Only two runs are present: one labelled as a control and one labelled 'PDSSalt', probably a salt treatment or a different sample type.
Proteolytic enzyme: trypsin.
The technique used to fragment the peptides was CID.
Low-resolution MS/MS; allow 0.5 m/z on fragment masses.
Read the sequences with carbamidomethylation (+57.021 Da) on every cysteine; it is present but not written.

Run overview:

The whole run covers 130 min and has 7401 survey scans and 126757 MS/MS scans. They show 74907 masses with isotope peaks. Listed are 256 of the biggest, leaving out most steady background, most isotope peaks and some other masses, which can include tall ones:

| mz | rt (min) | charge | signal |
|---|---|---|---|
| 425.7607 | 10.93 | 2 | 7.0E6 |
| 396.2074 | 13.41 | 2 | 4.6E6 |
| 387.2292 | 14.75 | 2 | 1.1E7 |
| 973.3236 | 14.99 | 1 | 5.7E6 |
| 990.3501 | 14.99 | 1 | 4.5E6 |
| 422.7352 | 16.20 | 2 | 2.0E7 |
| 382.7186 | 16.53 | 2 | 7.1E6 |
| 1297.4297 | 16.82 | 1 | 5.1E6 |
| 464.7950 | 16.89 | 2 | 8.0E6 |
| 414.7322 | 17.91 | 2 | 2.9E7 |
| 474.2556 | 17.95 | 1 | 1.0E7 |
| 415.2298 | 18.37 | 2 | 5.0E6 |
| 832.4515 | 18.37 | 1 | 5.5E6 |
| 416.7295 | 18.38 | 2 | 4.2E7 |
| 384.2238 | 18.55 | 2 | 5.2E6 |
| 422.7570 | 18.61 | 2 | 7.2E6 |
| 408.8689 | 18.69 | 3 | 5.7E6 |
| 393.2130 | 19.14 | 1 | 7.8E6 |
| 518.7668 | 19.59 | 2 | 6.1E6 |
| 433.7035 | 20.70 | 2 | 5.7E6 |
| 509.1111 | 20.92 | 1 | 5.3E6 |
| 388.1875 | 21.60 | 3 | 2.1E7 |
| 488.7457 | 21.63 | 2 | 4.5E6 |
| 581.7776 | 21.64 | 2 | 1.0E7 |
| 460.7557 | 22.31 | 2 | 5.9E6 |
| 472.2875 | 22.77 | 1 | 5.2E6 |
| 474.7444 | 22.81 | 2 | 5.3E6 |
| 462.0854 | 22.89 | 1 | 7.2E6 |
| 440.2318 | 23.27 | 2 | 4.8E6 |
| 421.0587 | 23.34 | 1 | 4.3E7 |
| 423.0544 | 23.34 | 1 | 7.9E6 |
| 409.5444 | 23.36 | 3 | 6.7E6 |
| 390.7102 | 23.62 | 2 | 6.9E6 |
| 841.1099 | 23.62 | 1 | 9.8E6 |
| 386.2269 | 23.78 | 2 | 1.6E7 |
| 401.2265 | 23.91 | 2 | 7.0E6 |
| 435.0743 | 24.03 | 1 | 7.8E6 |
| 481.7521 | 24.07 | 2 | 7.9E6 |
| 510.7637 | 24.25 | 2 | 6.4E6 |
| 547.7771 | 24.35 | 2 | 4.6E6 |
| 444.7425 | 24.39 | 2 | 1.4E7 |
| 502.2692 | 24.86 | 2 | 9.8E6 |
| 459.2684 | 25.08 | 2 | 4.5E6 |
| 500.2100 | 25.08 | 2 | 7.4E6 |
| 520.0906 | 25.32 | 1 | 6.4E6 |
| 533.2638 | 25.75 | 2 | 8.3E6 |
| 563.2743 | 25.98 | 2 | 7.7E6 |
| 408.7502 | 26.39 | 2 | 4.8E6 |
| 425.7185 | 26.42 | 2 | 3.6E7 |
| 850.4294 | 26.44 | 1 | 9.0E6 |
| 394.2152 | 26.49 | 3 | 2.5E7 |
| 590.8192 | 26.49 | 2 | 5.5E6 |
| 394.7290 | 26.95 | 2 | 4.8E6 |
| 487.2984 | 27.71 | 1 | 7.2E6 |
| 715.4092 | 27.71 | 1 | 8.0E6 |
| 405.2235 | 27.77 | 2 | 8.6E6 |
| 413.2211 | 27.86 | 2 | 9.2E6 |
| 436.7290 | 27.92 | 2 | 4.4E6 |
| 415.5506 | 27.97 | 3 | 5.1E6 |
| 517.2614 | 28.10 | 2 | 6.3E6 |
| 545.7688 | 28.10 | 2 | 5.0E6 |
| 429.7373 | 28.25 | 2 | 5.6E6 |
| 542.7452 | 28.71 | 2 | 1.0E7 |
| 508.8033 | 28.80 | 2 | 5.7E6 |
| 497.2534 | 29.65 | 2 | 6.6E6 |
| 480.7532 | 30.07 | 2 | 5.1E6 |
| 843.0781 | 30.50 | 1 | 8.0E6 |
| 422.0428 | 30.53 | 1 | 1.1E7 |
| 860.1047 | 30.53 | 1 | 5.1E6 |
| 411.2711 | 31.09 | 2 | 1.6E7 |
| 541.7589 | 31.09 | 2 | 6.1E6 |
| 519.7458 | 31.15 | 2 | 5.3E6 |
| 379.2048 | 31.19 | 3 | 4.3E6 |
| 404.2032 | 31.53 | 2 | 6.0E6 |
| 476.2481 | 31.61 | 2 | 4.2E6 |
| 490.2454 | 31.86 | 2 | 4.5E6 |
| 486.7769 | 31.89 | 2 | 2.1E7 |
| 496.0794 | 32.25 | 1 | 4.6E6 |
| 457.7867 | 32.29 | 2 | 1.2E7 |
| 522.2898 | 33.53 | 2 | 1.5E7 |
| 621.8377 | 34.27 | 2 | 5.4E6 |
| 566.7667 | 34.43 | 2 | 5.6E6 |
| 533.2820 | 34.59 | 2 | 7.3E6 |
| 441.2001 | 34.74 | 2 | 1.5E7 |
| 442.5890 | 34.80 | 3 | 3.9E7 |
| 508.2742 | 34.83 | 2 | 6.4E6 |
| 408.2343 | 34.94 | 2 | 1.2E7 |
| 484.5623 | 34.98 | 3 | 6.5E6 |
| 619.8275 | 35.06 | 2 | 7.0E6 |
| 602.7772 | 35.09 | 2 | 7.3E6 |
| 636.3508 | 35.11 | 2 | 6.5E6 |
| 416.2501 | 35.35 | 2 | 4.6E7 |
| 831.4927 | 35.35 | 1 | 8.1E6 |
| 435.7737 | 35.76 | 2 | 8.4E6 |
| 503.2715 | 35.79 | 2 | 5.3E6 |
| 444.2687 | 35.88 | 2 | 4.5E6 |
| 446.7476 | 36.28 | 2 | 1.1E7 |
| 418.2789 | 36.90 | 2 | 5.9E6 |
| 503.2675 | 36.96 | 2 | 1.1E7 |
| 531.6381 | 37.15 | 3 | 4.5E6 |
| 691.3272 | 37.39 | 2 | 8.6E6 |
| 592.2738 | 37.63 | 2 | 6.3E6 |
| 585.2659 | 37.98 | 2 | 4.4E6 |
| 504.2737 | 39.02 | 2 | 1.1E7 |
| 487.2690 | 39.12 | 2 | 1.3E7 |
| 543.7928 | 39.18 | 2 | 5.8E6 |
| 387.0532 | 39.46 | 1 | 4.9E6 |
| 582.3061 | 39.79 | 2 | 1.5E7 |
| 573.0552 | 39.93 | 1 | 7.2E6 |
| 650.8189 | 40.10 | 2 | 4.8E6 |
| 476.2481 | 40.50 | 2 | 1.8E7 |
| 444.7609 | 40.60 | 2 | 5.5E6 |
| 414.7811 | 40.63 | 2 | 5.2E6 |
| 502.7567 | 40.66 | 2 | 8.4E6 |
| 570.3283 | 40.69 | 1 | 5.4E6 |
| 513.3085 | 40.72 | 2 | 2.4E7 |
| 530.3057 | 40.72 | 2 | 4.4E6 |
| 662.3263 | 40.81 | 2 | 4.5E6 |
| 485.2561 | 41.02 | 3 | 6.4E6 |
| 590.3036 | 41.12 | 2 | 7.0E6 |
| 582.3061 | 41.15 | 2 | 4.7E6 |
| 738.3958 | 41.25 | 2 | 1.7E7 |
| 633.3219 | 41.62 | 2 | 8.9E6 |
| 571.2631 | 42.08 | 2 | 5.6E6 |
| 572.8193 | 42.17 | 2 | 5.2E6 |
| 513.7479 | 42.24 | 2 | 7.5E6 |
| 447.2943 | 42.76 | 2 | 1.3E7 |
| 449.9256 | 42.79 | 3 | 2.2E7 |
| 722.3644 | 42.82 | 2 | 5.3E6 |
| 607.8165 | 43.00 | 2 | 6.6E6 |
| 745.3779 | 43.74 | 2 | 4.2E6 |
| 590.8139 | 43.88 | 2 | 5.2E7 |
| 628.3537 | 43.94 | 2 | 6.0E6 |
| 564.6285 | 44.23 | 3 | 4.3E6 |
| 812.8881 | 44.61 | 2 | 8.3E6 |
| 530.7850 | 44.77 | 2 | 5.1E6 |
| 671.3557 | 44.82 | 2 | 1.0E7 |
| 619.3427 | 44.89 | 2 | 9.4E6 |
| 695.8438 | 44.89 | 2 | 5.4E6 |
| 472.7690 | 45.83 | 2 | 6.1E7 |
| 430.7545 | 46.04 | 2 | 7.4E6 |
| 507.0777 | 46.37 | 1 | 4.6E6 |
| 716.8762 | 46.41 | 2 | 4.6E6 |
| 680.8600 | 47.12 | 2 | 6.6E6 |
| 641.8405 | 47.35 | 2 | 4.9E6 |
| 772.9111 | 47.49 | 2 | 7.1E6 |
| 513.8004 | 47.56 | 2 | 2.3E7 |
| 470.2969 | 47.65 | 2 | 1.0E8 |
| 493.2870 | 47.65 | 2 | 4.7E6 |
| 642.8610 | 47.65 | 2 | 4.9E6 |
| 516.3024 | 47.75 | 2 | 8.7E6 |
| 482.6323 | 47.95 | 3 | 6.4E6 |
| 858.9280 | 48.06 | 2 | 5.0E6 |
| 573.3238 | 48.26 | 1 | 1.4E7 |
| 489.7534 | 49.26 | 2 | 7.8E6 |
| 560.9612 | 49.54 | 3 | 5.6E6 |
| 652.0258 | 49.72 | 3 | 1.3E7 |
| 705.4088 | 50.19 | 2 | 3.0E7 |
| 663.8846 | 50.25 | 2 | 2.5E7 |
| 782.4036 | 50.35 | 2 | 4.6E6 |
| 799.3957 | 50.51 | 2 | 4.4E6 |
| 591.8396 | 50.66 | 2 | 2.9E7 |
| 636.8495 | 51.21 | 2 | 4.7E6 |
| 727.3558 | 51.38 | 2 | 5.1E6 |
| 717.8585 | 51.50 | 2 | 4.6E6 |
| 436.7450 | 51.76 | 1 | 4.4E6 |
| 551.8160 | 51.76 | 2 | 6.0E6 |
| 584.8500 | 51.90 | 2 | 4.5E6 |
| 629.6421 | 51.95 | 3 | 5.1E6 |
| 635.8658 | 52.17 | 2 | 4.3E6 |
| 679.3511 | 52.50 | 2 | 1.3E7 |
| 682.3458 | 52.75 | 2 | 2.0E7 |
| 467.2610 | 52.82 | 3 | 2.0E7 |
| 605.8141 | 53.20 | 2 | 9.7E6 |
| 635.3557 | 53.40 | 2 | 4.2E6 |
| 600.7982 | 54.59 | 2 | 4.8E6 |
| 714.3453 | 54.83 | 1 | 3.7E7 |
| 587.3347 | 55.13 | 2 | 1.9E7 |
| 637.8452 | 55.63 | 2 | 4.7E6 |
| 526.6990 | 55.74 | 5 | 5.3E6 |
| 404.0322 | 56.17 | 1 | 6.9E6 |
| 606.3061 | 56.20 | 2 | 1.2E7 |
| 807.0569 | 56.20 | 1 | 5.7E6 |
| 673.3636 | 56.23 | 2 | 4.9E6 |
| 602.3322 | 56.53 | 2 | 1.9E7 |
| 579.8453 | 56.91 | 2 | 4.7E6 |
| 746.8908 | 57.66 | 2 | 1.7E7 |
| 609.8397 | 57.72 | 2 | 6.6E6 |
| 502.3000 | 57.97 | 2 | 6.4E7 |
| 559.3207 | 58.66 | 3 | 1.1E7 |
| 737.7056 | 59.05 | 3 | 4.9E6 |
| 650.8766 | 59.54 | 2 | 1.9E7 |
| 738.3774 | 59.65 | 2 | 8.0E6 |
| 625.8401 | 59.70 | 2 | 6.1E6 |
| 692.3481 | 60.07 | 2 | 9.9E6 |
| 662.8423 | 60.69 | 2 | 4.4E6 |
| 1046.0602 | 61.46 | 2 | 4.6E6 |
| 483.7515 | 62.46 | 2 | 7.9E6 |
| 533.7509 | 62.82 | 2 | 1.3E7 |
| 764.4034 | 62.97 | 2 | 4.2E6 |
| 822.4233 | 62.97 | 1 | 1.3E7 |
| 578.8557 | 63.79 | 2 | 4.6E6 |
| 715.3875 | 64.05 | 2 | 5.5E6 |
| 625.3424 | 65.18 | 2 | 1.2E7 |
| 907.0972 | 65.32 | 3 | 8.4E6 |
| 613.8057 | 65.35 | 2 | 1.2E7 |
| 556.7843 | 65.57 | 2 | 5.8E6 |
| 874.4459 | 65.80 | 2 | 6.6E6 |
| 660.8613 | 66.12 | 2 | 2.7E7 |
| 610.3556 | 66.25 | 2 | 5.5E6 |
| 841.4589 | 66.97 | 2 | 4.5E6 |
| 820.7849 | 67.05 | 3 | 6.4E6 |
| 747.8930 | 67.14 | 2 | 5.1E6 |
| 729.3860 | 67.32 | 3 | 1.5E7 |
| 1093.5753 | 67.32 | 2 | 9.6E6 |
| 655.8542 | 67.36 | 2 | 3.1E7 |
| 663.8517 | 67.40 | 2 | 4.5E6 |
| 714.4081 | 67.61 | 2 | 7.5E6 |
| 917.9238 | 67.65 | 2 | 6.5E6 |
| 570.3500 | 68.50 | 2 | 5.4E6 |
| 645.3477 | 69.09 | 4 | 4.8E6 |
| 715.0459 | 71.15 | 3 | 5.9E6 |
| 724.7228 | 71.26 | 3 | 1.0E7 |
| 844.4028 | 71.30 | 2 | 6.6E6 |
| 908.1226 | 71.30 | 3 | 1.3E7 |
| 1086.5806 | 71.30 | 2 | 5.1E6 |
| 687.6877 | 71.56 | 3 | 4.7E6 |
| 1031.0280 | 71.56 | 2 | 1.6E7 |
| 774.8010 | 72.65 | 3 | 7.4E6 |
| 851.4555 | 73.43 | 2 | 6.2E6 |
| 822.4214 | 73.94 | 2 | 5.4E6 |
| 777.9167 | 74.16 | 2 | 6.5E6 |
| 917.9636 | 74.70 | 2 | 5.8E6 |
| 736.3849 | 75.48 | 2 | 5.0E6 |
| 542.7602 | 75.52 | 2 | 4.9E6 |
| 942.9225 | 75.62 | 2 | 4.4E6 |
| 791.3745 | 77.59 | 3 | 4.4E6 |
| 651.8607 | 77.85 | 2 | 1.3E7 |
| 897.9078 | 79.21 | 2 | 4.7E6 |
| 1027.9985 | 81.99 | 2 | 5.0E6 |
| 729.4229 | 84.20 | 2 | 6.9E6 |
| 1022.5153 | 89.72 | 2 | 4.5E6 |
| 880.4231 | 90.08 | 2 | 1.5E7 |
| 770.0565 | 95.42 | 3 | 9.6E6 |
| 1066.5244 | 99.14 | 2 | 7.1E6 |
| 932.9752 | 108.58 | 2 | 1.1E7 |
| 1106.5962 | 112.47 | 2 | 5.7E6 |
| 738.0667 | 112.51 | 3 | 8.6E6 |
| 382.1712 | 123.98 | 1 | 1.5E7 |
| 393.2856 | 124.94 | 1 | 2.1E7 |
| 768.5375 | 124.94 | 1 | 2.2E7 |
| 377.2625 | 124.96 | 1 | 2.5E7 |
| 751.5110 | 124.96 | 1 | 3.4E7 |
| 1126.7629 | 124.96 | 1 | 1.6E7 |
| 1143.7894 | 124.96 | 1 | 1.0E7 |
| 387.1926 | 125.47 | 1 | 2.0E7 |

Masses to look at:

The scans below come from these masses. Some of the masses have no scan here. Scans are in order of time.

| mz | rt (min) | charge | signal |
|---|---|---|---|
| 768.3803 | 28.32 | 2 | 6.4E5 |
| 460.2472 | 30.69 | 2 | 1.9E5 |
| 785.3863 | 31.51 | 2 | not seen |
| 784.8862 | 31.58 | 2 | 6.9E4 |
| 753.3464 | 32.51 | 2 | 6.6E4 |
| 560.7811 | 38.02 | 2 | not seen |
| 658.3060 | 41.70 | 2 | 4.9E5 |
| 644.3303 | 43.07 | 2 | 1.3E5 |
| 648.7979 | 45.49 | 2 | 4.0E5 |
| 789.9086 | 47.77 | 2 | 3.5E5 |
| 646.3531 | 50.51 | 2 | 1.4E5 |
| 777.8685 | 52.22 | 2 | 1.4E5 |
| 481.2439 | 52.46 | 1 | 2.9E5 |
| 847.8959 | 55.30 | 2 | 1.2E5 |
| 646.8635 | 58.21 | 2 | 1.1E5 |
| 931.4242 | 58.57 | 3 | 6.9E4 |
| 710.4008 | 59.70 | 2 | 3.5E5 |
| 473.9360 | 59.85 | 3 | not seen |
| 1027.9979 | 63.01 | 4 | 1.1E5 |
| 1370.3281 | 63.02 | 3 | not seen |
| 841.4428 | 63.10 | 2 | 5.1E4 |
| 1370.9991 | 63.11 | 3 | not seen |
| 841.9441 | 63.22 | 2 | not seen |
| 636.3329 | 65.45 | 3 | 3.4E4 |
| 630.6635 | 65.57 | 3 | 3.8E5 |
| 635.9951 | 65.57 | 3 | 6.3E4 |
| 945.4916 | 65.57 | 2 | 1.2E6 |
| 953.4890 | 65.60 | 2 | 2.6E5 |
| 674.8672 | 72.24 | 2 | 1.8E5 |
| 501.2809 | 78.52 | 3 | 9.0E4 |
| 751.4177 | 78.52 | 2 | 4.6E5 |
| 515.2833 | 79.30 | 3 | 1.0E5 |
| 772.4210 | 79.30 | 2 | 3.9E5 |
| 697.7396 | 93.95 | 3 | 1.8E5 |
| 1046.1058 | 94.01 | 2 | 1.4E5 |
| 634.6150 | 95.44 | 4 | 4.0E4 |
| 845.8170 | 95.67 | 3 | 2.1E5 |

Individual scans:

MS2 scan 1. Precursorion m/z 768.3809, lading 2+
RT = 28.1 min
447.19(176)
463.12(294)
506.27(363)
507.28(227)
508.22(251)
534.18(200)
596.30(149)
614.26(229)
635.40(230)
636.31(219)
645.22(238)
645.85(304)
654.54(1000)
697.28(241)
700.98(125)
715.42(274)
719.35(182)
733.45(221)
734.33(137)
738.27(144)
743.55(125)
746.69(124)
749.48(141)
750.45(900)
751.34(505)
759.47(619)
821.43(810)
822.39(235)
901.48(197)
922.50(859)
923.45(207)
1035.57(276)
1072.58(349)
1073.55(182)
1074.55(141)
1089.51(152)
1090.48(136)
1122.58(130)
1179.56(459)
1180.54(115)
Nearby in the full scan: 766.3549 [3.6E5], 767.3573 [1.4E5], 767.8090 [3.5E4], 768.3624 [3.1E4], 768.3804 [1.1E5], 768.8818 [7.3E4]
Best hit: VEQGSLTGETSSVNK - almost certain, 99%
Peak assignments: 654.54 y13++ | 922.50 y9 | 821.43 y8 | 759.47 precursor-H2O++ | 1179.56 y12 | 1035.57 y10 | 715.42 b7 | 822.39 y8 isotope | 635.40 y6 | 614.26 b6 | 923.45 y9 isotope | 534.18 y5 | 901.48 b9 | 447.19 y4 | 1089.51 b11 | 596.30 b6-H2O | 1122.58 y11 | 1180.54 y12 isotope

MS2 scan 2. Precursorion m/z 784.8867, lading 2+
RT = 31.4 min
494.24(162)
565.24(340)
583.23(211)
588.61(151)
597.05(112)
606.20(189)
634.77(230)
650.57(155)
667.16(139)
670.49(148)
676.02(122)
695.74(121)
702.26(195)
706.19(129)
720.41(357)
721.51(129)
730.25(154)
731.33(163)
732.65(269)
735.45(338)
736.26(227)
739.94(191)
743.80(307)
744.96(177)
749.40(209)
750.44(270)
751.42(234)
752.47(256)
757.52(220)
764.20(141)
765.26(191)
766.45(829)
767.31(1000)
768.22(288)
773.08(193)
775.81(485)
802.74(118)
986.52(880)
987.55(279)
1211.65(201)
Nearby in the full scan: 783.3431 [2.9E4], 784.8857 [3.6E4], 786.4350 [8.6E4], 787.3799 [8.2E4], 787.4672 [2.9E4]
Best hit: ASAAGPGAPEGAAVDATR - highly likely, 85%
Peak assignments: 986.52 y10 | 775.81 precursor-H2O++ | 565.24 b8-H2O | 987.55 y10 isotope | 634.77 y14++ | 583.23 b8 | 749.40 y17++ | 1211.65 y13 | 494.24 b7-H2O | 670.49 y15++ | 706.19 y16++

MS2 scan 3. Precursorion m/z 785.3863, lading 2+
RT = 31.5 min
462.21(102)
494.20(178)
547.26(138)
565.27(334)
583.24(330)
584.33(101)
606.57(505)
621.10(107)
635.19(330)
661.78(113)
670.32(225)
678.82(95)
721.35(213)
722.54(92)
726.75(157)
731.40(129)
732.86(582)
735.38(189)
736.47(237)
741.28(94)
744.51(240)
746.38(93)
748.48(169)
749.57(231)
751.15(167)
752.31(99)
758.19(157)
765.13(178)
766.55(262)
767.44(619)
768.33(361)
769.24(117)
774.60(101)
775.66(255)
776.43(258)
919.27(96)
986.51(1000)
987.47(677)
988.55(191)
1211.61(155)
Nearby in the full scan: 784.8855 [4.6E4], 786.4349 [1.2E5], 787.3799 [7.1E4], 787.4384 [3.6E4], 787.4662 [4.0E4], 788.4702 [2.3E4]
Best hit: ASAAGPGAPEGAAVDATR with an M+1 precursor - highly likely, 85%
Peak assignments: 986.51 y10 | 987.47 y10 isotope | 606.57 y13++ | 565.27 b8-H2O | 635.19 y14++ | 583.24 b8 | 749.57 y17++ | 670.32 y15++ | 494.20 b7-H2O | 1211.61 y13 | 462.21 y4 | 584.33 b8 isotope

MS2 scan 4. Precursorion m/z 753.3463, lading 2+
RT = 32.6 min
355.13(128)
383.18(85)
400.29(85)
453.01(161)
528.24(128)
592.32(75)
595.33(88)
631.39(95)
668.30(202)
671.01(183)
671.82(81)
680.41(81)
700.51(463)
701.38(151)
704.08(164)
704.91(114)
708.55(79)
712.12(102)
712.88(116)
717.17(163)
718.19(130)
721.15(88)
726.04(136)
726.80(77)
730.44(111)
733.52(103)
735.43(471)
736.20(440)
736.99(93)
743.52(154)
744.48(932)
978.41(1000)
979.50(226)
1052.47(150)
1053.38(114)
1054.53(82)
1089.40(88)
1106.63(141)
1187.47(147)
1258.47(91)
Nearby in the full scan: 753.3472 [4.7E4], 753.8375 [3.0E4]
Best hit: QDGVQPNVDEYNK - highly likely, 90%
Peak assignments: 978.41 y8 | 744.48 precursor-H2O++ | 979.50 y8 isotope | 668.30 y5 | 1106.63 y9 | 528.24 b5 | 1089.40 y9-NH3 | 383.18 b4-NH3 | 400.29 b4

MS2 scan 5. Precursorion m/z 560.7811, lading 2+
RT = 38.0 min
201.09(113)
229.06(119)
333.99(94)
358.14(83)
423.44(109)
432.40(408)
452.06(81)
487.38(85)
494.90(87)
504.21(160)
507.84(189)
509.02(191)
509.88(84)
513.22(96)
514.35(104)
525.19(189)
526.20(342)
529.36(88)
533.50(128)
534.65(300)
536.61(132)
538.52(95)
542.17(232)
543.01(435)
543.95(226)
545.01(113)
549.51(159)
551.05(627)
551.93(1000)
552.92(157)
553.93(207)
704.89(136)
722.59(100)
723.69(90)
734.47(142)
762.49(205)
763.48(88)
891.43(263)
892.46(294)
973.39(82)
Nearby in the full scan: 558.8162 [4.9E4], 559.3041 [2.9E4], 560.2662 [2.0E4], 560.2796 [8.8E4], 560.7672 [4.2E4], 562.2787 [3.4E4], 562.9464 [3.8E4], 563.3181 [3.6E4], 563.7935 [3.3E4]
Best hit: DLEDSVNTVK with an M+1 precursor - less likely, 30%
Peak assignments: 551.05 precursor-H2O++ | 891.43 y8 | 542.17 b5-H2O | 762.49 y7 | 229.06 b2 | 201.09 a2 | 763.48 y7 isotope | 358.14 b3 | 973.39 b9

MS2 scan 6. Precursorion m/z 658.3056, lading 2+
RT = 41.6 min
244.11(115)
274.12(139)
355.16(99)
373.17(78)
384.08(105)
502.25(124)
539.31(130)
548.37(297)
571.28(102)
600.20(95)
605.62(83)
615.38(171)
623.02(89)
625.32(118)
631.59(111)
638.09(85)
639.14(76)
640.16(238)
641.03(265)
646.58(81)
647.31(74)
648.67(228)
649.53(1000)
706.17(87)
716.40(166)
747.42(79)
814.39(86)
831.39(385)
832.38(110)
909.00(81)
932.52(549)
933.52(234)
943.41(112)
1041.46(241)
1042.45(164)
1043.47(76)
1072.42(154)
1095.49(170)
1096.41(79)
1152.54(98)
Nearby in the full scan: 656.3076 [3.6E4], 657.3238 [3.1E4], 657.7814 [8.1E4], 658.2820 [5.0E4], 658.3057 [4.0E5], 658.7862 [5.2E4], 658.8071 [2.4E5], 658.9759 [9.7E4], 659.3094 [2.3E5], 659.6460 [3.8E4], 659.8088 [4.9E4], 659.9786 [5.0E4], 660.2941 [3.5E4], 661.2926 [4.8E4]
Best hit: YGYTDTLEEPK - almost certain, 99%
Peak assignments: 649.53 precursor-H2O++ | 932.52 y8 | 831.39 y7 | 548.37 y9++ | 933.52 y8 isotope | 615.38 y5 | 1095.49 y9 | 716.40 y6 | 1072.42 b9 | 502.25 y4 | 244.11 y2 | 943.41 b8 | 832.38 y7 isotope | 384.08 b3 | 355.16 y3-H2O | 1152.54 y10 | 600.20 b5 | 814.39 b7 | 1096.41 y9 isotope | 373.17 y3

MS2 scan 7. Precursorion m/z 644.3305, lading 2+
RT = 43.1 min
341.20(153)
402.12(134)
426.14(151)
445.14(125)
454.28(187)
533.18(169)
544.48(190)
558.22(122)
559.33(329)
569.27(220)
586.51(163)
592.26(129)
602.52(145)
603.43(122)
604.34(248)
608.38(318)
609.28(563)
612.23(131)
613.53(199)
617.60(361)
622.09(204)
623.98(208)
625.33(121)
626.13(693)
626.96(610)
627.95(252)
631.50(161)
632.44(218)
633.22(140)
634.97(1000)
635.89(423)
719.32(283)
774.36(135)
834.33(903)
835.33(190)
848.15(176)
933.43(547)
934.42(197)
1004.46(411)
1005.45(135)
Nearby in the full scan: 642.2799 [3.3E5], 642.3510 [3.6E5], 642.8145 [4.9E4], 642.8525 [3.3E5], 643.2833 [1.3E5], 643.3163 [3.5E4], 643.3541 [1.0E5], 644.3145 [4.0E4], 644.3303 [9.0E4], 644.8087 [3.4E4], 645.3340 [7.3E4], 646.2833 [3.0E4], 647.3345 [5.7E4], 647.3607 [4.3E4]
Best hit: IGIAVDDATDAAR - almost certain, 99%
Peak assignments: 634.97 precursor-H2O++ | 834.33 y8 | 933.43 y9 | 1004.46 y10 | 559.33 y11++ | 719.32 y7 | 604.34 y6 | 569.27 b6 | 934.42 y9 isotope | 835.33 y8 isotope | 454.28 b5 | 533.18 y5 | 1005.45 y10 isotope

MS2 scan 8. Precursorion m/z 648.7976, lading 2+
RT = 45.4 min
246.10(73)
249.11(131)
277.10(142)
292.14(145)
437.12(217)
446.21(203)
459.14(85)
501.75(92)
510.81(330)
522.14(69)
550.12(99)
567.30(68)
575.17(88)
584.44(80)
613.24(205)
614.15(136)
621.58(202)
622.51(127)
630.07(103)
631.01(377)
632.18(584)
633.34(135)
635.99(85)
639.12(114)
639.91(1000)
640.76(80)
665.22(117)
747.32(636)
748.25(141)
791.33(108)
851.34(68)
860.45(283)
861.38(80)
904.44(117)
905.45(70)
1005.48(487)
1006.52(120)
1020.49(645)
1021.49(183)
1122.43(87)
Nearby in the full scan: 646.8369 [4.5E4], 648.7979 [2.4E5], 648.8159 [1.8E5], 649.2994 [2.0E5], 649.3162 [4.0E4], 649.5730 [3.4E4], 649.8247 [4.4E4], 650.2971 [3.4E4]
Best hit: FECLDGESLAR - almost certain, 99%
Peak assignments: 639.91 precursor-H2O++ | 1020.49 y9 | 747.32 y7 | 632.18 y6 | 510.81 y9++ | 860.45 y8 | 437.12 b3 | 446.21 y4 | 1021.49 y9 isotope | 277.10 b2 | 748.25 y7 isotope | 633.34 y6 isotope | 249.11 a2 | 665.22 b5 | 550.12 b4 | 501.75 y9-H2O++ | 575.17 y5 or y10++ | 1122.43 b10 | 861.38 y8 isotope | 246.10 y2 | 522.14 a4 | 851.34 b7

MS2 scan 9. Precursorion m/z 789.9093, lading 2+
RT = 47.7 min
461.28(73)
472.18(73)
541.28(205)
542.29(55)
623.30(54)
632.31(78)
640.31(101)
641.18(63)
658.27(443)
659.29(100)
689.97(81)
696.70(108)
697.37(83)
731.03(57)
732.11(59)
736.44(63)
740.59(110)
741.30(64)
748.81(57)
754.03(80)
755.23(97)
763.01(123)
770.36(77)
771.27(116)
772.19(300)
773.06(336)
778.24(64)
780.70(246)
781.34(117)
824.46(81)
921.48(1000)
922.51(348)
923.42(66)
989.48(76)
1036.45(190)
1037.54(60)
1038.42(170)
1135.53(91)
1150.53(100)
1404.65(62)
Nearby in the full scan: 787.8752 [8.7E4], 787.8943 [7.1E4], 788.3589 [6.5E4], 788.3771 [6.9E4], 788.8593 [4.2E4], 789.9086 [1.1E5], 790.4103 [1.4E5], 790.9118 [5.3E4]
Best hit: SVELNDPPGEGPVLR - almost certain, 99%
Peak assignments: 921.48 y9 | 658.27 b6 | 922.51 y9 isotope | 780.70 precursor-H2O++ | 541.28 y5 | 1036.45 y10 | 1038.42 b10 | 696.70 y13++ | 640.31 b6-H2O | 659.29 b6 isotope | 1150.53 y11 | 755.23 b7 | 824.46 y8 | 632.31 y12++ | 461.28 y9++ | 1404.65 b14 | 1037.54 y10 isotope | 542.29 y5 isotope | 623.30 y12-H2O++

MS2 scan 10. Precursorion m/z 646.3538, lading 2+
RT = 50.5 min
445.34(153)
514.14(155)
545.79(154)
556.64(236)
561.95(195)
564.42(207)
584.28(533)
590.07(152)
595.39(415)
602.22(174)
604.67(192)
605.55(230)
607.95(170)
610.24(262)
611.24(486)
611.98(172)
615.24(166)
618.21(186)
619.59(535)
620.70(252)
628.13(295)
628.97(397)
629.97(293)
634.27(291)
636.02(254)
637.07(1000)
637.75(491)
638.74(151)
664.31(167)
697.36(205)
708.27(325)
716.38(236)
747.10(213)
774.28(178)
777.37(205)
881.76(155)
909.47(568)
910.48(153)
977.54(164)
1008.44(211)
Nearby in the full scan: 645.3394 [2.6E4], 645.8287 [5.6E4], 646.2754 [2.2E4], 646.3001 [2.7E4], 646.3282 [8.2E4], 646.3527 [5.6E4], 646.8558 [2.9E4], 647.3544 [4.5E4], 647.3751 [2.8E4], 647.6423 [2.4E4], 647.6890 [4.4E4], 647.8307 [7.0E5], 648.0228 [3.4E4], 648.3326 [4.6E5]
Best hit: VALVGDAAGYVTR - highly likely, 90%
Peak assignments: 637.07 precursor-H2O++ | 909.47 y9 | 595.39 y5 | 1008.44 y10 | 697.36 b8 | 910.48 y9 isotope

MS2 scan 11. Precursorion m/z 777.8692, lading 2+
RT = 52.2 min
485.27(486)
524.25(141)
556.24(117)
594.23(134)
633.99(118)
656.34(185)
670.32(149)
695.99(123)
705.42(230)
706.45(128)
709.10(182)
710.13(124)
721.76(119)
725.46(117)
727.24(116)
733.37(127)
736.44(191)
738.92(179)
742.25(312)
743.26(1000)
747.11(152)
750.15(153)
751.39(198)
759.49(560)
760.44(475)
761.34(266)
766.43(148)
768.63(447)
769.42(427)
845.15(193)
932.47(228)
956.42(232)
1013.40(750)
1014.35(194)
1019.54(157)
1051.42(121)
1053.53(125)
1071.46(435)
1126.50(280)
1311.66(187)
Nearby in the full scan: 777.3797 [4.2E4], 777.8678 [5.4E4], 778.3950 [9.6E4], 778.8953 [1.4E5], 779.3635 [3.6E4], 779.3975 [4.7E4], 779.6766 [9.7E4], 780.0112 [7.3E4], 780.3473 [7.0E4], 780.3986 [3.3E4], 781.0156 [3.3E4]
Best hit: GSVGGALGGDYANFGGR - highly likely, 90%
Peak assignments: 1013.40 y10 | 768.63 precursor-H2O++ | 1126.50 y11 | 956.42 y9 | 1014.35 y10 isotope | 1311.66 y14 | 656.34 b9 | 766.43 y7-H2O | 524.25 b7-H2O

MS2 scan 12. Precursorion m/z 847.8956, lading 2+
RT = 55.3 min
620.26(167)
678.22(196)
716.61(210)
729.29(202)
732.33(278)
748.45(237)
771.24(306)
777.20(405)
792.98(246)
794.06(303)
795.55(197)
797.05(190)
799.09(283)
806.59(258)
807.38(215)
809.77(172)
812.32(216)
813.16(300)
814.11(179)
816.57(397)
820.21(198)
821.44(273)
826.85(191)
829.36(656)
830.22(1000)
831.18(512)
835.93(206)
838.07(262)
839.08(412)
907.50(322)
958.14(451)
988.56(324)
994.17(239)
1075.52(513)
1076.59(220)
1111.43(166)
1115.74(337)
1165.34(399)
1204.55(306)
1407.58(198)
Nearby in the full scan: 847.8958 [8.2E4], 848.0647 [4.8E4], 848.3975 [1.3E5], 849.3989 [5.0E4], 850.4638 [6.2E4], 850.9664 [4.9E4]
Best hit: FDVEESGDSEQALLR - almost certain, 99%
Peak assignments: 1075.52 y10 | 839.08 precursor-H2O++ | 816.57 y7 | 988.56 y9 | 1204.55 y11 | 1076.59 y10 isotope | 729.29 y6 | 1407.58 b13 | 620.26 b5

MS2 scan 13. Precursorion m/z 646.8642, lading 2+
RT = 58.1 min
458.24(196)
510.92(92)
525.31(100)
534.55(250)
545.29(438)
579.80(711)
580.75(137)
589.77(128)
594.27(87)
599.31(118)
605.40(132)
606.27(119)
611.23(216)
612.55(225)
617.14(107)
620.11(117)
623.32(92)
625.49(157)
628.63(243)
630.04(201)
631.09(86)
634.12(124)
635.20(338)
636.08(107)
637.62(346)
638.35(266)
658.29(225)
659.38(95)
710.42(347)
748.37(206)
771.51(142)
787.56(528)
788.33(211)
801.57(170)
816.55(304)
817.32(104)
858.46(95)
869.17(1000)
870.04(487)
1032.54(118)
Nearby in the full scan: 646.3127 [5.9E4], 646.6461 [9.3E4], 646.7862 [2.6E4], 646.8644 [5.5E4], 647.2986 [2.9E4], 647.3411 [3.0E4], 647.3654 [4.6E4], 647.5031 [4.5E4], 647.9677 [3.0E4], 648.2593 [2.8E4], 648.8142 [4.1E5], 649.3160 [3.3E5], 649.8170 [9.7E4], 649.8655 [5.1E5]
Best hit: FLSSSLLSPVSR - almost certain, 99%
Peak assignments: 545.29 y5 | 637.62 precursor-H2O++ | 635.20 b6 | 658.29 y6 | 748.37 b7 | 458.24 y4 | 771.51 y7 | 1032.54 y10 | 636.08 b6 isotope | 659.38 y6 isotope | 858.46 y8

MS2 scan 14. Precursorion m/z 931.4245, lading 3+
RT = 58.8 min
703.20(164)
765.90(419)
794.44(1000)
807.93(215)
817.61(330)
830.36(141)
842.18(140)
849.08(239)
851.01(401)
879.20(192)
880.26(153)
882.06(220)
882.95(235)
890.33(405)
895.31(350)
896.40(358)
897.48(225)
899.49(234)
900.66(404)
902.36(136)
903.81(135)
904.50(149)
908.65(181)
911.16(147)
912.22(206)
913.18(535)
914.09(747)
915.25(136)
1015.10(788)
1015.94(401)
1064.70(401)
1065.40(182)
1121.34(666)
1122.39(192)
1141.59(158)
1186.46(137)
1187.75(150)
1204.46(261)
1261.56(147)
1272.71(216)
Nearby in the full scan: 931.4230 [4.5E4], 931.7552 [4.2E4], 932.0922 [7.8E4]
Best hit: CSDGMLVTQVIGPGEEASPDSHETFK with an M+1 precursor - highly likely, 90%
Peak assignments: 794.44 y15++ | 1015.10 y19++ | 1121.34 y21++ | 765.90 y14++ | 900.66 y17++ | 851.01 y16++ | 1064.70 y20++ | 1204.46 b11 | 849.08 y24+++ | 1272.71 y24++ | 1261.56 b12 | 1186.46 b11-H2O or y22++

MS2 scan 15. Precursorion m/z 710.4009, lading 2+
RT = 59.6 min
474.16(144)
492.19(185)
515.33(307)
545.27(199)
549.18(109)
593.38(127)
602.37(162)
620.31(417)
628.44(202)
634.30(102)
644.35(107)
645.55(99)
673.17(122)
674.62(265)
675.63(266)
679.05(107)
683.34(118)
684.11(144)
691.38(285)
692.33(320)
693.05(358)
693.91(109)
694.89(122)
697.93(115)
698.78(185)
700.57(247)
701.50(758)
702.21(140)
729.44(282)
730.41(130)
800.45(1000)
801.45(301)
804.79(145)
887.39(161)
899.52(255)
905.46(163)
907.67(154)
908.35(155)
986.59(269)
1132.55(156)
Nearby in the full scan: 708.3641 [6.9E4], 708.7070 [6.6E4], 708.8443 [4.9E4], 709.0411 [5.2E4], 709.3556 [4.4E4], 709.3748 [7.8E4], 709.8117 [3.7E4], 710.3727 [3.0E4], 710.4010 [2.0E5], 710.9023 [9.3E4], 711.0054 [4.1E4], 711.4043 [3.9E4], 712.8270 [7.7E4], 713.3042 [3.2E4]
Best hit: AYAQSVATLNLLR - almost certain, 99%
Peak assignments: 800.45 y7 | 701.50 precursor-H2O++ | 620.31 b6 | 515.33 y4 | 801.45 y7 isotope | 691.38 b7 | 729.44 y6 | 986.59 y9 | 899.52 y8 | 628.44 y5 | 905.46 b9 | 602.37 b6-H2O | 887.39 b9-H2O | 1132.55 b11 | 730.41 y6 isotope | 593.38 y11++

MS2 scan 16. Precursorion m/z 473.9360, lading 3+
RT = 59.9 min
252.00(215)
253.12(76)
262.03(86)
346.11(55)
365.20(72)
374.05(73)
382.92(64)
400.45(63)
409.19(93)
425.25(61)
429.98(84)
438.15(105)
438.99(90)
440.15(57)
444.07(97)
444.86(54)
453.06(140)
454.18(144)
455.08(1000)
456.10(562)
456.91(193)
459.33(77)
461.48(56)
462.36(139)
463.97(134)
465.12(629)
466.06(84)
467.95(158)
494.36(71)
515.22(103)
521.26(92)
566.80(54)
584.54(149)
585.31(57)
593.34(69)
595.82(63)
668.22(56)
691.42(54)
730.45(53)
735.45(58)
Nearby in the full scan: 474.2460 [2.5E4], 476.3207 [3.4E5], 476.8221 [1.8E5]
Same neutral mass as scan 15, at another charge and at about the same time. Recurring here: scan 15's b7, y4 and y11++.
Best hit: AYAQSVATLNLLR - highly likely, 90%
Peak assignments: 467.95 precursor-H2O+++ | 584.54 y11-H2O++ | 515.22 y4 | 521.26 b5 | 365.20 y6++ | 593.34 y11++ | 691.42 b7 | 566.80 b11++

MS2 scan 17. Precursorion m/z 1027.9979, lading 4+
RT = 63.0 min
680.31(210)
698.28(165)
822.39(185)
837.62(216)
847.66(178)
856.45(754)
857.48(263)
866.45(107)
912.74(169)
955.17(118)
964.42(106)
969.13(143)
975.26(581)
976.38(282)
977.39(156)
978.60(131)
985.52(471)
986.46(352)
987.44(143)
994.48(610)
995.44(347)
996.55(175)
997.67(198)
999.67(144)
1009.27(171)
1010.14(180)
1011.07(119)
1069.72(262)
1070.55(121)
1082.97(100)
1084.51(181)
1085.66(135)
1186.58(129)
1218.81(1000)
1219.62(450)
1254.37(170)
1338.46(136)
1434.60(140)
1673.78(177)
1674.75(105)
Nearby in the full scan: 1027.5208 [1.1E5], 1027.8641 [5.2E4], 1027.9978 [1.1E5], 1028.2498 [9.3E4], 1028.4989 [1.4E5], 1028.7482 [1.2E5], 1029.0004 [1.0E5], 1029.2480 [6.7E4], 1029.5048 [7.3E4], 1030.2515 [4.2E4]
Best hit: WASQPQPAQPSQQPAAPSSSEPEPLEAEVVEPVEAGQQK - highly likely, 90%
Peak assignments: 1218.81 y23++ | 856.45 y8 | 994.48 b9 | 975.26 y18++ | 985.52 y9 | 986.46 y9 isotope | 995.44 b9 isotope | 857.48 y8 isotope | 837.62 b16++ | 680.31 b6-H2O | 1084.51 y10 | 1673.78 b16 | 1254.37 y24++ | 698.28 b6 | 1434.60 b13 | 1338.46 y26++ | 1085.66 y10 isotope | 866.45 b8 | 1674.75 b16 isotope | 1082.97 y20++

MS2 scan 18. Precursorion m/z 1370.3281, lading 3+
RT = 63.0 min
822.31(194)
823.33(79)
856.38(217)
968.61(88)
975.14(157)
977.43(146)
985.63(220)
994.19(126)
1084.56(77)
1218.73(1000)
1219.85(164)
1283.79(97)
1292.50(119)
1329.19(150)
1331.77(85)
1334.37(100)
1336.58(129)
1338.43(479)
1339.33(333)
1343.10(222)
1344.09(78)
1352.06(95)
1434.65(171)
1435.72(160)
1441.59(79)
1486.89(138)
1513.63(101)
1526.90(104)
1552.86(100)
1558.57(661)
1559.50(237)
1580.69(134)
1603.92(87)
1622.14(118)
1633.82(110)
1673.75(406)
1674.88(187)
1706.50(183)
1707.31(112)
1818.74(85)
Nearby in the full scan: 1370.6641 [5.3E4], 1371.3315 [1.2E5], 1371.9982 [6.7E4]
The same neutral mass as scan 17, in a different charge state and at about the same time. Shared peaks include that scan's b13, b16, y8, y10, y18++, y23++ and y26++.
Best hit: WASQPQPAQPSQQPAAPSSSEPEPLEAEVVEPVEAGQQK - highly likely, 90%
Peak assignments: 1218.73 y23++ | 1558.57 y30++ | 1338.43 y26++ | 1673.75 b16 | 856.38 y8 | 1674.88 b16 isotope | 1706.50 y33++ | 1434.65 b13 | 1435.72 b13 isotope | 975.14 y18++ | 1329.19 y26-H2O++ | 977.43 b9-NH3 | 1622.14 y31++ | 1513.63 b14-H2O or b29++ | 1818.74 y35++ | 1084.56 y10

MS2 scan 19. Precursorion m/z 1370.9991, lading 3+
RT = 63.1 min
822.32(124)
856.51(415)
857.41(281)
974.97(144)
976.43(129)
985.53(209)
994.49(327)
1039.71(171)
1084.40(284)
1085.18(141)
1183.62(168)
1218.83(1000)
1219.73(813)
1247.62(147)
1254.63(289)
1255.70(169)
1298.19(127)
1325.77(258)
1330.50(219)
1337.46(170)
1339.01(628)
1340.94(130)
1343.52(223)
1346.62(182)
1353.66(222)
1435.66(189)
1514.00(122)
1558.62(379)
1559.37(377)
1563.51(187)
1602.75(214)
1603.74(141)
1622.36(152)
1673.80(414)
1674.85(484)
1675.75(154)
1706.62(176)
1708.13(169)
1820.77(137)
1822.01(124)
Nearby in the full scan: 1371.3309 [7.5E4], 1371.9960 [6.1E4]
Best hit: WASQPQPAQPSQQPAAPSSSEPEPLEAEVVEPVEAGQQK with an M+2 precursor - more likely than not, 80%
Peak assignments: 1218.83 y23++ | 1674.85 b16 isotope | 856.51 y8 | 1673.80 b16 | 1558.62 y30++ | 994.49 b9 | 857.41 y8 isotope | 1602.75 b15 | 985.53 y9 | 1706.62 y33++ | 1039.71 y19++ | 1183.62 y11 | 1622.36 y31++ | 974.97 y18++ | 1603.74 b15 isotope | 976.43 b9-H2O

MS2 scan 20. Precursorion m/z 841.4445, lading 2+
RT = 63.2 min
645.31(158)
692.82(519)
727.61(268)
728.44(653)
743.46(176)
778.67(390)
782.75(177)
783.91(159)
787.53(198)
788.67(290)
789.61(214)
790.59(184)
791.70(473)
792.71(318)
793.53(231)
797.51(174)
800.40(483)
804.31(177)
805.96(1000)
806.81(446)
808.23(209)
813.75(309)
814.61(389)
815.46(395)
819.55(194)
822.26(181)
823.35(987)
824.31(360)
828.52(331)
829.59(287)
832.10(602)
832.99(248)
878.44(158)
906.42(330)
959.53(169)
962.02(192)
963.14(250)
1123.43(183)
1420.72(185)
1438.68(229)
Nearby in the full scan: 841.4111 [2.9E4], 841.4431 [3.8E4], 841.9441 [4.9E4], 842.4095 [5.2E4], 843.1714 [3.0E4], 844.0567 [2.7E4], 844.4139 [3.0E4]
Best hit: SYIVISIGCGTSSLPK - highly likely, 90%
Peak assignments: 832.10 precursor-H2O++ | 815.46 b8-H2O | 906.42 y9 | 1438.68 b14 | 1420.72 b14-H2O | 645.31 b6-H2O

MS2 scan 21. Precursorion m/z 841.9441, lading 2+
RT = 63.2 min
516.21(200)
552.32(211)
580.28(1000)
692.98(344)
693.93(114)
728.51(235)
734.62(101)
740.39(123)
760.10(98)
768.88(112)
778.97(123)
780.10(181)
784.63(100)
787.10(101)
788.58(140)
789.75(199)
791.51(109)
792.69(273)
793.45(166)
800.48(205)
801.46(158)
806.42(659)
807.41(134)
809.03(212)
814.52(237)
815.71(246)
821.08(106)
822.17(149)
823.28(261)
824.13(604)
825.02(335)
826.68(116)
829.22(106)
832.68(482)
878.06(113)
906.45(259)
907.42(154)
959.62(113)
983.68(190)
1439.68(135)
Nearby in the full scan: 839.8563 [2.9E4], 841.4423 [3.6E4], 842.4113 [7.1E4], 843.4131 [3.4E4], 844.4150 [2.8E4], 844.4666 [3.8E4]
Best hit: SYIVISIGCGTSSLPK with an M+1 precursor - about even, 50%
Peak assignments: 832.68 precursor-H2O++ | 906.45 y9 | 907.42 y9 isotope

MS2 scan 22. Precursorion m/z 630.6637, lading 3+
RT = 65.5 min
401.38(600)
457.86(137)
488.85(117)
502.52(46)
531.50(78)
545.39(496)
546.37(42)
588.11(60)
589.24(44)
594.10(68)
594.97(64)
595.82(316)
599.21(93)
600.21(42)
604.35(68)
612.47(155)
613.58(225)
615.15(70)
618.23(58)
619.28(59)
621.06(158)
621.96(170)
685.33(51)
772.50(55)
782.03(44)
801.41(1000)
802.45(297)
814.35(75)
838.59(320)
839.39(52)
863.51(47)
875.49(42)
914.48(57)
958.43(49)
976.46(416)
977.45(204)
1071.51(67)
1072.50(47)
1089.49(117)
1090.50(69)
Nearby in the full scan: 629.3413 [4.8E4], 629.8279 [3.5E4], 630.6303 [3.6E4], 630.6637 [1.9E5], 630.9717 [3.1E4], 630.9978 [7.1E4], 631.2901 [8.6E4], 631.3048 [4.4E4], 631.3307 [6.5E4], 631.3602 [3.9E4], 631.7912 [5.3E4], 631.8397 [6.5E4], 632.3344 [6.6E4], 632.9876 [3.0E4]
Best hit: TILASETMEIPEEVTVK - highly likely, 90%
Peak assignments: 801.41 y7 | 401.38 y7++ | 545.39 b10++ | 976.46 b9 | 838.59 y15++ | 802.45 y7 isotope | 977.45 b9 isotope | 457.86 y8++ | 488.85 b9++ | 1089.49 b10 | 615.15 b6 | 1090.50 b10 isotope | 1071.51 b10-H2O | 588.11 y10++ | 914.48 y8 | 772.50 b14++ | 958.43 b9-H2O | 1072.50 b10-H2O isotope | 863.51 b16-H2O++ | 782.03 y14++

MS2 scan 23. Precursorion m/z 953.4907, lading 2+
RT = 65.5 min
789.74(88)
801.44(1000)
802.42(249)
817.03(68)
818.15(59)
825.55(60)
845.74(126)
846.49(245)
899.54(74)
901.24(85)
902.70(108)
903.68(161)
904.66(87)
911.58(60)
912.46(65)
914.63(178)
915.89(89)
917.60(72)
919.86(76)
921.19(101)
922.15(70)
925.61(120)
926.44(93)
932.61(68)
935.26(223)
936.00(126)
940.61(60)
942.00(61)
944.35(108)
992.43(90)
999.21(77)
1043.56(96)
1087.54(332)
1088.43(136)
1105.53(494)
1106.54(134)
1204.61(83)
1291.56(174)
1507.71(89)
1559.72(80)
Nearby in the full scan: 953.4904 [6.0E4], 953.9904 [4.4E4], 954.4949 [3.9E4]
Relative to scan 22, this peptide measures about 16.00 Da heavier. The peaks in common include scan 22's y7 and y8. Shifted by that mass, divided by the ion's charge: scan 22's b9 to 992.43, b10 to 1105.53, y15++ to 846.49.
Best hit: TILASETM(+15.99)EIPEEVTVK - almost certain, 99%
Peak assignments: 801.44 y7 | 1105.53 b10 | 1087.54 b10-H2O | 802.42 y7 isotope | 846.49 y15++ | 914.63 y8 | 1291.56 y11 | 1088.43 b10-H2O isotope | 1106.54 b10 isotope | 944.35 precursor-H2O++ | 1043.56 y9 | 992.43 b9 | 1507.71 y13 | 1559.72 b14

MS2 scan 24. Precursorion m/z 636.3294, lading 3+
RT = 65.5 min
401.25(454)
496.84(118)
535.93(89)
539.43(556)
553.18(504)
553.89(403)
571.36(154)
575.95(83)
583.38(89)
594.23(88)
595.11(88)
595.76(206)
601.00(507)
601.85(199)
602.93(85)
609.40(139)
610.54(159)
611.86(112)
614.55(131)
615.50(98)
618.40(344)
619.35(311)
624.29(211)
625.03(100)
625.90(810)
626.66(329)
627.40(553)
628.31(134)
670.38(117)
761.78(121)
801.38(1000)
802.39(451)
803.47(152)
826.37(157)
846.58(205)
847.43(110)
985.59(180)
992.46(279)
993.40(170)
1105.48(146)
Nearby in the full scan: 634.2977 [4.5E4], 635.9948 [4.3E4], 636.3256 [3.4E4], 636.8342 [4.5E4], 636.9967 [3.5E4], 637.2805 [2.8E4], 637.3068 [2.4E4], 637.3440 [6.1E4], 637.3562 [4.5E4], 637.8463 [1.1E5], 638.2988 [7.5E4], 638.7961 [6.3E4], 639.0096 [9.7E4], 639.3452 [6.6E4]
Best hit: TILASETM(+15.99)EIPEEVTVK with an M+1 precursor - highly likely, 90%
Peak assignments: 801.38 y7 | 553.18 b10++ | 401.25 y7++ | 802.39 y7 isotope | 992.46 b9 | 595.76 y10++ | 846.58 y15++ | 993.40 b9 isotope | 1105.48 b10 | 496.84 b9++

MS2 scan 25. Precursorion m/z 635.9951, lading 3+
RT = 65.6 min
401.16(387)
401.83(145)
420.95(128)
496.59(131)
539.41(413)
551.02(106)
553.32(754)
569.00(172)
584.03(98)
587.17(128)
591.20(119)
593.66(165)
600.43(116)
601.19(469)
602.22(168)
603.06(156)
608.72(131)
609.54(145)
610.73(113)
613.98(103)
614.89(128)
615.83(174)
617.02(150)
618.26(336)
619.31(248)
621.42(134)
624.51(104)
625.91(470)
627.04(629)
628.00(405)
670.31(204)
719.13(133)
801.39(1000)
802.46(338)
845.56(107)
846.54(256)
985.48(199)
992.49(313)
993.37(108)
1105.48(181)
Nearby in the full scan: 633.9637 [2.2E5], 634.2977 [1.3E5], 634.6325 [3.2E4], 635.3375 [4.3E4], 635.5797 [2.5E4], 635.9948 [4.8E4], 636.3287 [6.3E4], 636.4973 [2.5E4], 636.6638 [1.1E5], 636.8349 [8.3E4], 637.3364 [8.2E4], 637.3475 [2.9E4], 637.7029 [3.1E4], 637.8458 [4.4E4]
The same neutral mass as scan 23, in a different charge state and at about the same time. Shared peaks include that scan's b9, b10, y7 and y15++.
Best hit: TILASETM(+15.99)EIPEEVTVK - highly likely, 90%
Peak assignments: 801.39 y7 | 553.32 b10++ | 401.16 y7++ | 802.46 y7 isotope | 992.49 b9 | 846.54 y15++ | 1105.48 b10 | 496.59 b9++ | 993.37 b9 isotope

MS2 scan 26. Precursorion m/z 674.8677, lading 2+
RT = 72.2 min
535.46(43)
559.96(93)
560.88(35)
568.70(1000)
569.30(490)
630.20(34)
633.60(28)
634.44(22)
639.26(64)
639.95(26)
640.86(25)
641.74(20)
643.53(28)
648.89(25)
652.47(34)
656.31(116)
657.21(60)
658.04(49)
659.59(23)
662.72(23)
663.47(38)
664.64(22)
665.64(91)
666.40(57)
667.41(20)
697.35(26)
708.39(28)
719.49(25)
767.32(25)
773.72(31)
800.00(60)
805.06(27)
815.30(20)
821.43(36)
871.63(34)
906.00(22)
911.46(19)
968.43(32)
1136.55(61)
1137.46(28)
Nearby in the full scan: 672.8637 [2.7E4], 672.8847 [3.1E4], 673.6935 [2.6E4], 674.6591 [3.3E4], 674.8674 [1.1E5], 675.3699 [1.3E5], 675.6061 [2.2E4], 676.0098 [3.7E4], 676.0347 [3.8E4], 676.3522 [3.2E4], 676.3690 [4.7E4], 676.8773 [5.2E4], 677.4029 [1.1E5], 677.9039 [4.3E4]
Best hit: LVPAGTLDLFM(+15.99)R - highly likely, 90%
Peak assignments: 568.70 y10++ | 559.96 y10-H2O++ | 665.64 precursor-H2O++ | 1136.55 y10 | 652.47 b7 | 968.43 y8 | 1137.46 y10 isotope | 697.35 y5 | 767.32 b8 | 911.46 y7

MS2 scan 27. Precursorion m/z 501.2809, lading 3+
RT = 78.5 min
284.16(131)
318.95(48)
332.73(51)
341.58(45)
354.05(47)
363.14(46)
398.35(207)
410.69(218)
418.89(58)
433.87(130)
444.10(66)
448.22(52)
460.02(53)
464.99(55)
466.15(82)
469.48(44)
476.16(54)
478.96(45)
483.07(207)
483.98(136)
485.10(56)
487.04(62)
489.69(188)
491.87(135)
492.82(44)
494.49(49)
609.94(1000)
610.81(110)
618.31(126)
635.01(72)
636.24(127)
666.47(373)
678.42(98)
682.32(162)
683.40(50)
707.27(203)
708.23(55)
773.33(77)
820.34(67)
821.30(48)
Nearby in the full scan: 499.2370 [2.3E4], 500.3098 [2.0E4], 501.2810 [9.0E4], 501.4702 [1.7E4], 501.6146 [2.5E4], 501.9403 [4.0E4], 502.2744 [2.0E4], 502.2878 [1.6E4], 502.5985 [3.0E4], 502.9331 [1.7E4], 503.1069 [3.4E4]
Best hit: GLIPSTILACLESK - almost certain, 99%
Peak assignments: 609.94 y11++ | 666.47 y12++ | 410.69 y7++ | 398.35 b8++ | 707.27 y6 | 682.32 b7 | 284.16 b3 | 433.87 b9++ | 636.24 y5 | 618.31 y5-H2O | 678.42 b13++ | 820.34 y7 | 708.23 y6 isotope | 476.16 y4 | 332.73 b7-H2O++ | 683.40 b7 isotope

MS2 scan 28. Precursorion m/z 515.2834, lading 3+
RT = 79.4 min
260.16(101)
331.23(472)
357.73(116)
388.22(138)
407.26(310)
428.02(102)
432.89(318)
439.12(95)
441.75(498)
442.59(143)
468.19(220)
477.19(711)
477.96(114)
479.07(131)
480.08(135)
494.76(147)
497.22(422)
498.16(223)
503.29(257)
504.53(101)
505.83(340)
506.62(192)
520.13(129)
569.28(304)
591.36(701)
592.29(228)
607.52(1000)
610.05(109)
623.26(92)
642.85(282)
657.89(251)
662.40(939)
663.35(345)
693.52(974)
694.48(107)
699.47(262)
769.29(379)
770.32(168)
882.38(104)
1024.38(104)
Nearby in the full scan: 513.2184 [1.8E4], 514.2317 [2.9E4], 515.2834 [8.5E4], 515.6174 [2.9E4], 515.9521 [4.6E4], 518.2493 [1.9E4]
Best hit: SAATPPDELAALFLK - almost certain, 99%
Peak assignments: 607.52 y11++ | 693.52 y13++ | 662.40 y6 | 477.19 b10++ | 591.36 y5 | 441.75 b9++ | 331.23 b4 | 769.29 b8 | 663.35 y6 isotope | 432.89 b9-H2O++ | 407.26 y3 | 569.28 b12++ | 642.85 b13++ | 699.47 b14++ | 503.29 y4-NH3 | 657.89 y12++ | 592.29 y5 isotope | 468.19 b10-H2O++ | 770.32 b8 isotope | 388.22 y7++ | 882.38 b9 | 1024.38 b11 | 260.16 y2

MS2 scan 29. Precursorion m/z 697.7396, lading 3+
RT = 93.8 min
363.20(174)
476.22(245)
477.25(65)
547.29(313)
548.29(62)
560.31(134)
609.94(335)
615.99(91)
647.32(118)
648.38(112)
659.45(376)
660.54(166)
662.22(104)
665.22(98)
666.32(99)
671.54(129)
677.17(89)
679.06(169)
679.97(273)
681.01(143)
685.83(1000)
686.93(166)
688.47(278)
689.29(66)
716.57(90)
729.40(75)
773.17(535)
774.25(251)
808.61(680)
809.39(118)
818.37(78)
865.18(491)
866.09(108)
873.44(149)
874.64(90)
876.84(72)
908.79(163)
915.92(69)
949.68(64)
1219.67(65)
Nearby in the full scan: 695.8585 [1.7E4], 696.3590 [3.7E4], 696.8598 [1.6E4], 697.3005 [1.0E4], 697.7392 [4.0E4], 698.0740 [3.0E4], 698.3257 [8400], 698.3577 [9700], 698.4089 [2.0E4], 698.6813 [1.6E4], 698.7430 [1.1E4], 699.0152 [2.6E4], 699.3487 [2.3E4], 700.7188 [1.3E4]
Best hit: IPEVIIPEDLVVNIALSTR - highly likely, 90%
Peak assignments: 808.61 b15++ | 773.17 b14++ | 865.18 b16++ | 659.45 b12++ | 609.94 b11++ | 547.29 y5 | 476.22 y4 | 363.20 y3 | 908.79 b17++ | 873.44 y8 | 560.31 b10++ | 647.32 b6-H2O | 665.22 y12++ or b6 | 874.64 y8 isotope | 716.57 b13++ | 876.84 y16++ | 477.25 y4 isotope | 548.29 y5 isotope

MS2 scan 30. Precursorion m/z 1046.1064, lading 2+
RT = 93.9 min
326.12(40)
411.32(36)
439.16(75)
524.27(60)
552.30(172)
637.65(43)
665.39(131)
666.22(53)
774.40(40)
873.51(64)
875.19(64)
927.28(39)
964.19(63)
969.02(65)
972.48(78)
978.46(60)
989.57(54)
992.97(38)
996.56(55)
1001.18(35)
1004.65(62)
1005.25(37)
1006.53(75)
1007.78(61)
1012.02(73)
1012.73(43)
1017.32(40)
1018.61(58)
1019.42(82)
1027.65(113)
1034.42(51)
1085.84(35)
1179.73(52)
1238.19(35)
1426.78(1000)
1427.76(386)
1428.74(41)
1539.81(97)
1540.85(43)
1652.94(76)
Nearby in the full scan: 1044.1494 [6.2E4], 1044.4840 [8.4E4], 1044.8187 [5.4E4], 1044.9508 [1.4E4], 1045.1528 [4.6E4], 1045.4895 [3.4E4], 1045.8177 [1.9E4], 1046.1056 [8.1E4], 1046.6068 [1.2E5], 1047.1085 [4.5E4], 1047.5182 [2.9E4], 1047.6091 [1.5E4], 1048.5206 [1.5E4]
Best hit: IPEVIIPEDLVVNIALSTR - highly likely, 90%
Peak assignments: 1426.78 y13 | 1427.76 y13 isotope | 552.30 b5 | 665.39 b6 | 1539.81 y14 | 972.48 y9 | 1652.94 y15 | 1006.53 b9 | 439.16 b4 | 524.27 a5 | 978.46 a9 | 666.22 b6 isotope | 1540.85 y14 isotope | 774.40 y7 | 411.32 a4

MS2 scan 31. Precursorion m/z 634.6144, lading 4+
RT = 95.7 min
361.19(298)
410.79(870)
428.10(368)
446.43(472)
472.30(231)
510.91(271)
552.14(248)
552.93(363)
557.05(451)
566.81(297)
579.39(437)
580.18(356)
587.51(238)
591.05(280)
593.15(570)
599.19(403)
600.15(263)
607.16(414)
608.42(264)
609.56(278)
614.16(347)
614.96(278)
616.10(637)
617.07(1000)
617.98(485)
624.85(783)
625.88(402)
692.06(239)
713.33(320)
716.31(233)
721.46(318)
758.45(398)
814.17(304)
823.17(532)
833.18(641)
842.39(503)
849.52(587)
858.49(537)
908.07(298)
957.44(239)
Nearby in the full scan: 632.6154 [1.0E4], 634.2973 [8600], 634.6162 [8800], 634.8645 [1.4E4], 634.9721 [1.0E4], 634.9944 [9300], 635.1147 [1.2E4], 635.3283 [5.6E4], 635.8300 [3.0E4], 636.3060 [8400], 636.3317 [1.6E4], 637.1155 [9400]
Best hit: QRPLLIVAEDLESEALGTLILNK - almost certain, 99%
Peak assignments: 410.79 b7++ | 624.85 b11++ | 833.18 b15++ | 858.49 y16++ | 823.17 y15++ | 446.43 b8++ | 758.45 y7 | 721.46 b6 | 908.07 y17++ | 361.19 b6++ | 510.91 b9++ | 608.42 b5 | 692.06 y13-H2O++

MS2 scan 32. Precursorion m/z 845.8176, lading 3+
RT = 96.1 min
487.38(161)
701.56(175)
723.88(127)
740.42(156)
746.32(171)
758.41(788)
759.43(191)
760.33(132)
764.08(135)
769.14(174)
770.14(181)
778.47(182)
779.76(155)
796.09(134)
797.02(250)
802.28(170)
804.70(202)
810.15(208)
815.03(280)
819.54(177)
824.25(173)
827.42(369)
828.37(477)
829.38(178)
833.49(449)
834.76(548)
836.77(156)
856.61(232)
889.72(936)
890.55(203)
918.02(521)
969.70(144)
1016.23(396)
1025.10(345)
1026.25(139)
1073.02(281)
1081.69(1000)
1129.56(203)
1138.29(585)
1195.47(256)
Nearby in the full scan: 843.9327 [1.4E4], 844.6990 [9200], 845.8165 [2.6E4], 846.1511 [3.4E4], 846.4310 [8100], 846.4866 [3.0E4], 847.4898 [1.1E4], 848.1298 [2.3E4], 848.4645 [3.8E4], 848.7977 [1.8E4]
Best hit: QRPLLIVAEDLESEALGTLILNK - highly likely, 90%
Peak assignments: 1081.69 b20++ | 889.72 b16++ | 758.41 y7 or y14++ | 1138.29 b21++ | 918.02 b17++ | 1016.23 b19-H2O++ | 1025.10 b19++ | 1195.47 b22++ or y22-H2O++ | 701.56 y6 | 487.38 y4 | 740.42 y7-H2O | 723.88 b13-H2O++

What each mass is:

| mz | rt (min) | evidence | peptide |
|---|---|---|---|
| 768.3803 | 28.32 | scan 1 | VEQGSLTGETSSVNK |
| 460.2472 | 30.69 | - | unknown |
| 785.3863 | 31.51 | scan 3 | ASAAGPGAPEGAAVDATR with an M+1 precursor |
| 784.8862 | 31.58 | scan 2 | ASAAGPGAPEGAAVDATR |
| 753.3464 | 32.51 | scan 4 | QDGVQPNVDEYNK |
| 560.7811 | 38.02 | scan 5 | DLEDSVNTVK with an M+1 precursor (only a guess) |
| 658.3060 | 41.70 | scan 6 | YGYTDTLEEPK |
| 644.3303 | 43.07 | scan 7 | IGIAVDDATDAAR |
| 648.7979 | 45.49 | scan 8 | FECLDGESLAR |
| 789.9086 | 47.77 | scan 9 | SVELNDPPGEGPVLR |
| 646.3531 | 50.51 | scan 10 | VALVGDAAGYVTR |
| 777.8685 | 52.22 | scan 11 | GSVGGALGGDYANFGGR |
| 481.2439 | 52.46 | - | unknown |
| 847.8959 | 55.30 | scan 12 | FDVEESGDSEQALLR |
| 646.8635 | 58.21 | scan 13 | FLSSSLLSPVSR |
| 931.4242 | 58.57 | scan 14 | CSDGMLVTQVIGPGEEASPDSHETFK with an M+1 precursor |
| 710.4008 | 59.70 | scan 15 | AYAQSVATLNLLR |
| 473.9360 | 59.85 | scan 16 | AYAQSVATLNLLR |
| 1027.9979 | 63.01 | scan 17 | WASQPQPAQPSQQPAAPSSSEPEPLEAEVVEPVEAGQQK |
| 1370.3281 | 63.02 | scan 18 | WASQPQPAQPSQQPAAPSSSEPEPLEAEVVEPVEAGQQK |
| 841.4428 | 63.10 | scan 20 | SYIVISIGCGTSSLPK |
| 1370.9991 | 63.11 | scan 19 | WASQPQPAQPSQQPAAPSSSEPEPLEAEVVEPVEAGQQK with an M+2 precursor (uncertain) |
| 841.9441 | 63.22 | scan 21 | SYIVISIGCGTSSLPK with an M+1 precursor (uncertain) |
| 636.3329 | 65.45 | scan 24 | TILASETM(+15.99)EIPEEVTVK with an M+1 precursor |
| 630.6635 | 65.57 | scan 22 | TILASETMEIPEEVTVK |
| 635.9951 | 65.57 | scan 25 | TILASETM(+15.99)EIPEEVTVK |
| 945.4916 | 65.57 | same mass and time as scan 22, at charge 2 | TILASETMEIPEEVTVK |
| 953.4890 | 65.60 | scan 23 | TILASETM(+15.99)EIPEEVTVK |
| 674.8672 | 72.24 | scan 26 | LVPAGTLDLFM(+15.99)R |
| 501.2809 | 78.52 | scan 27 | GLIPSTILACLESK |
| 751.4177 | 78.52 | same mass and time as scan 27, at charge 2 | GLIPSTILACLESK |
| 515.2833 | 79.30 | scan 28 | SAATPPDELAALFLK |
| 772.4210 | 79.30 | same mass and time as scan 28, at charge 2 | SAATPPDELAALFLK |
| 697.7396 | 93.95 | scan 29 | IPEVIIPEDLVVNIALSTR |
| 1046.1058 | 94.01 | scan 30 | IPEVIIPEDLVVNIALSTR |
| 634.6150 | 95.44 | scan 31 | QRPLLIVAEDLESEALGTLILNK |
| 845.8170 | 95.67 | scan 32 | QRPLLIVAEDLESEALGTLILNK |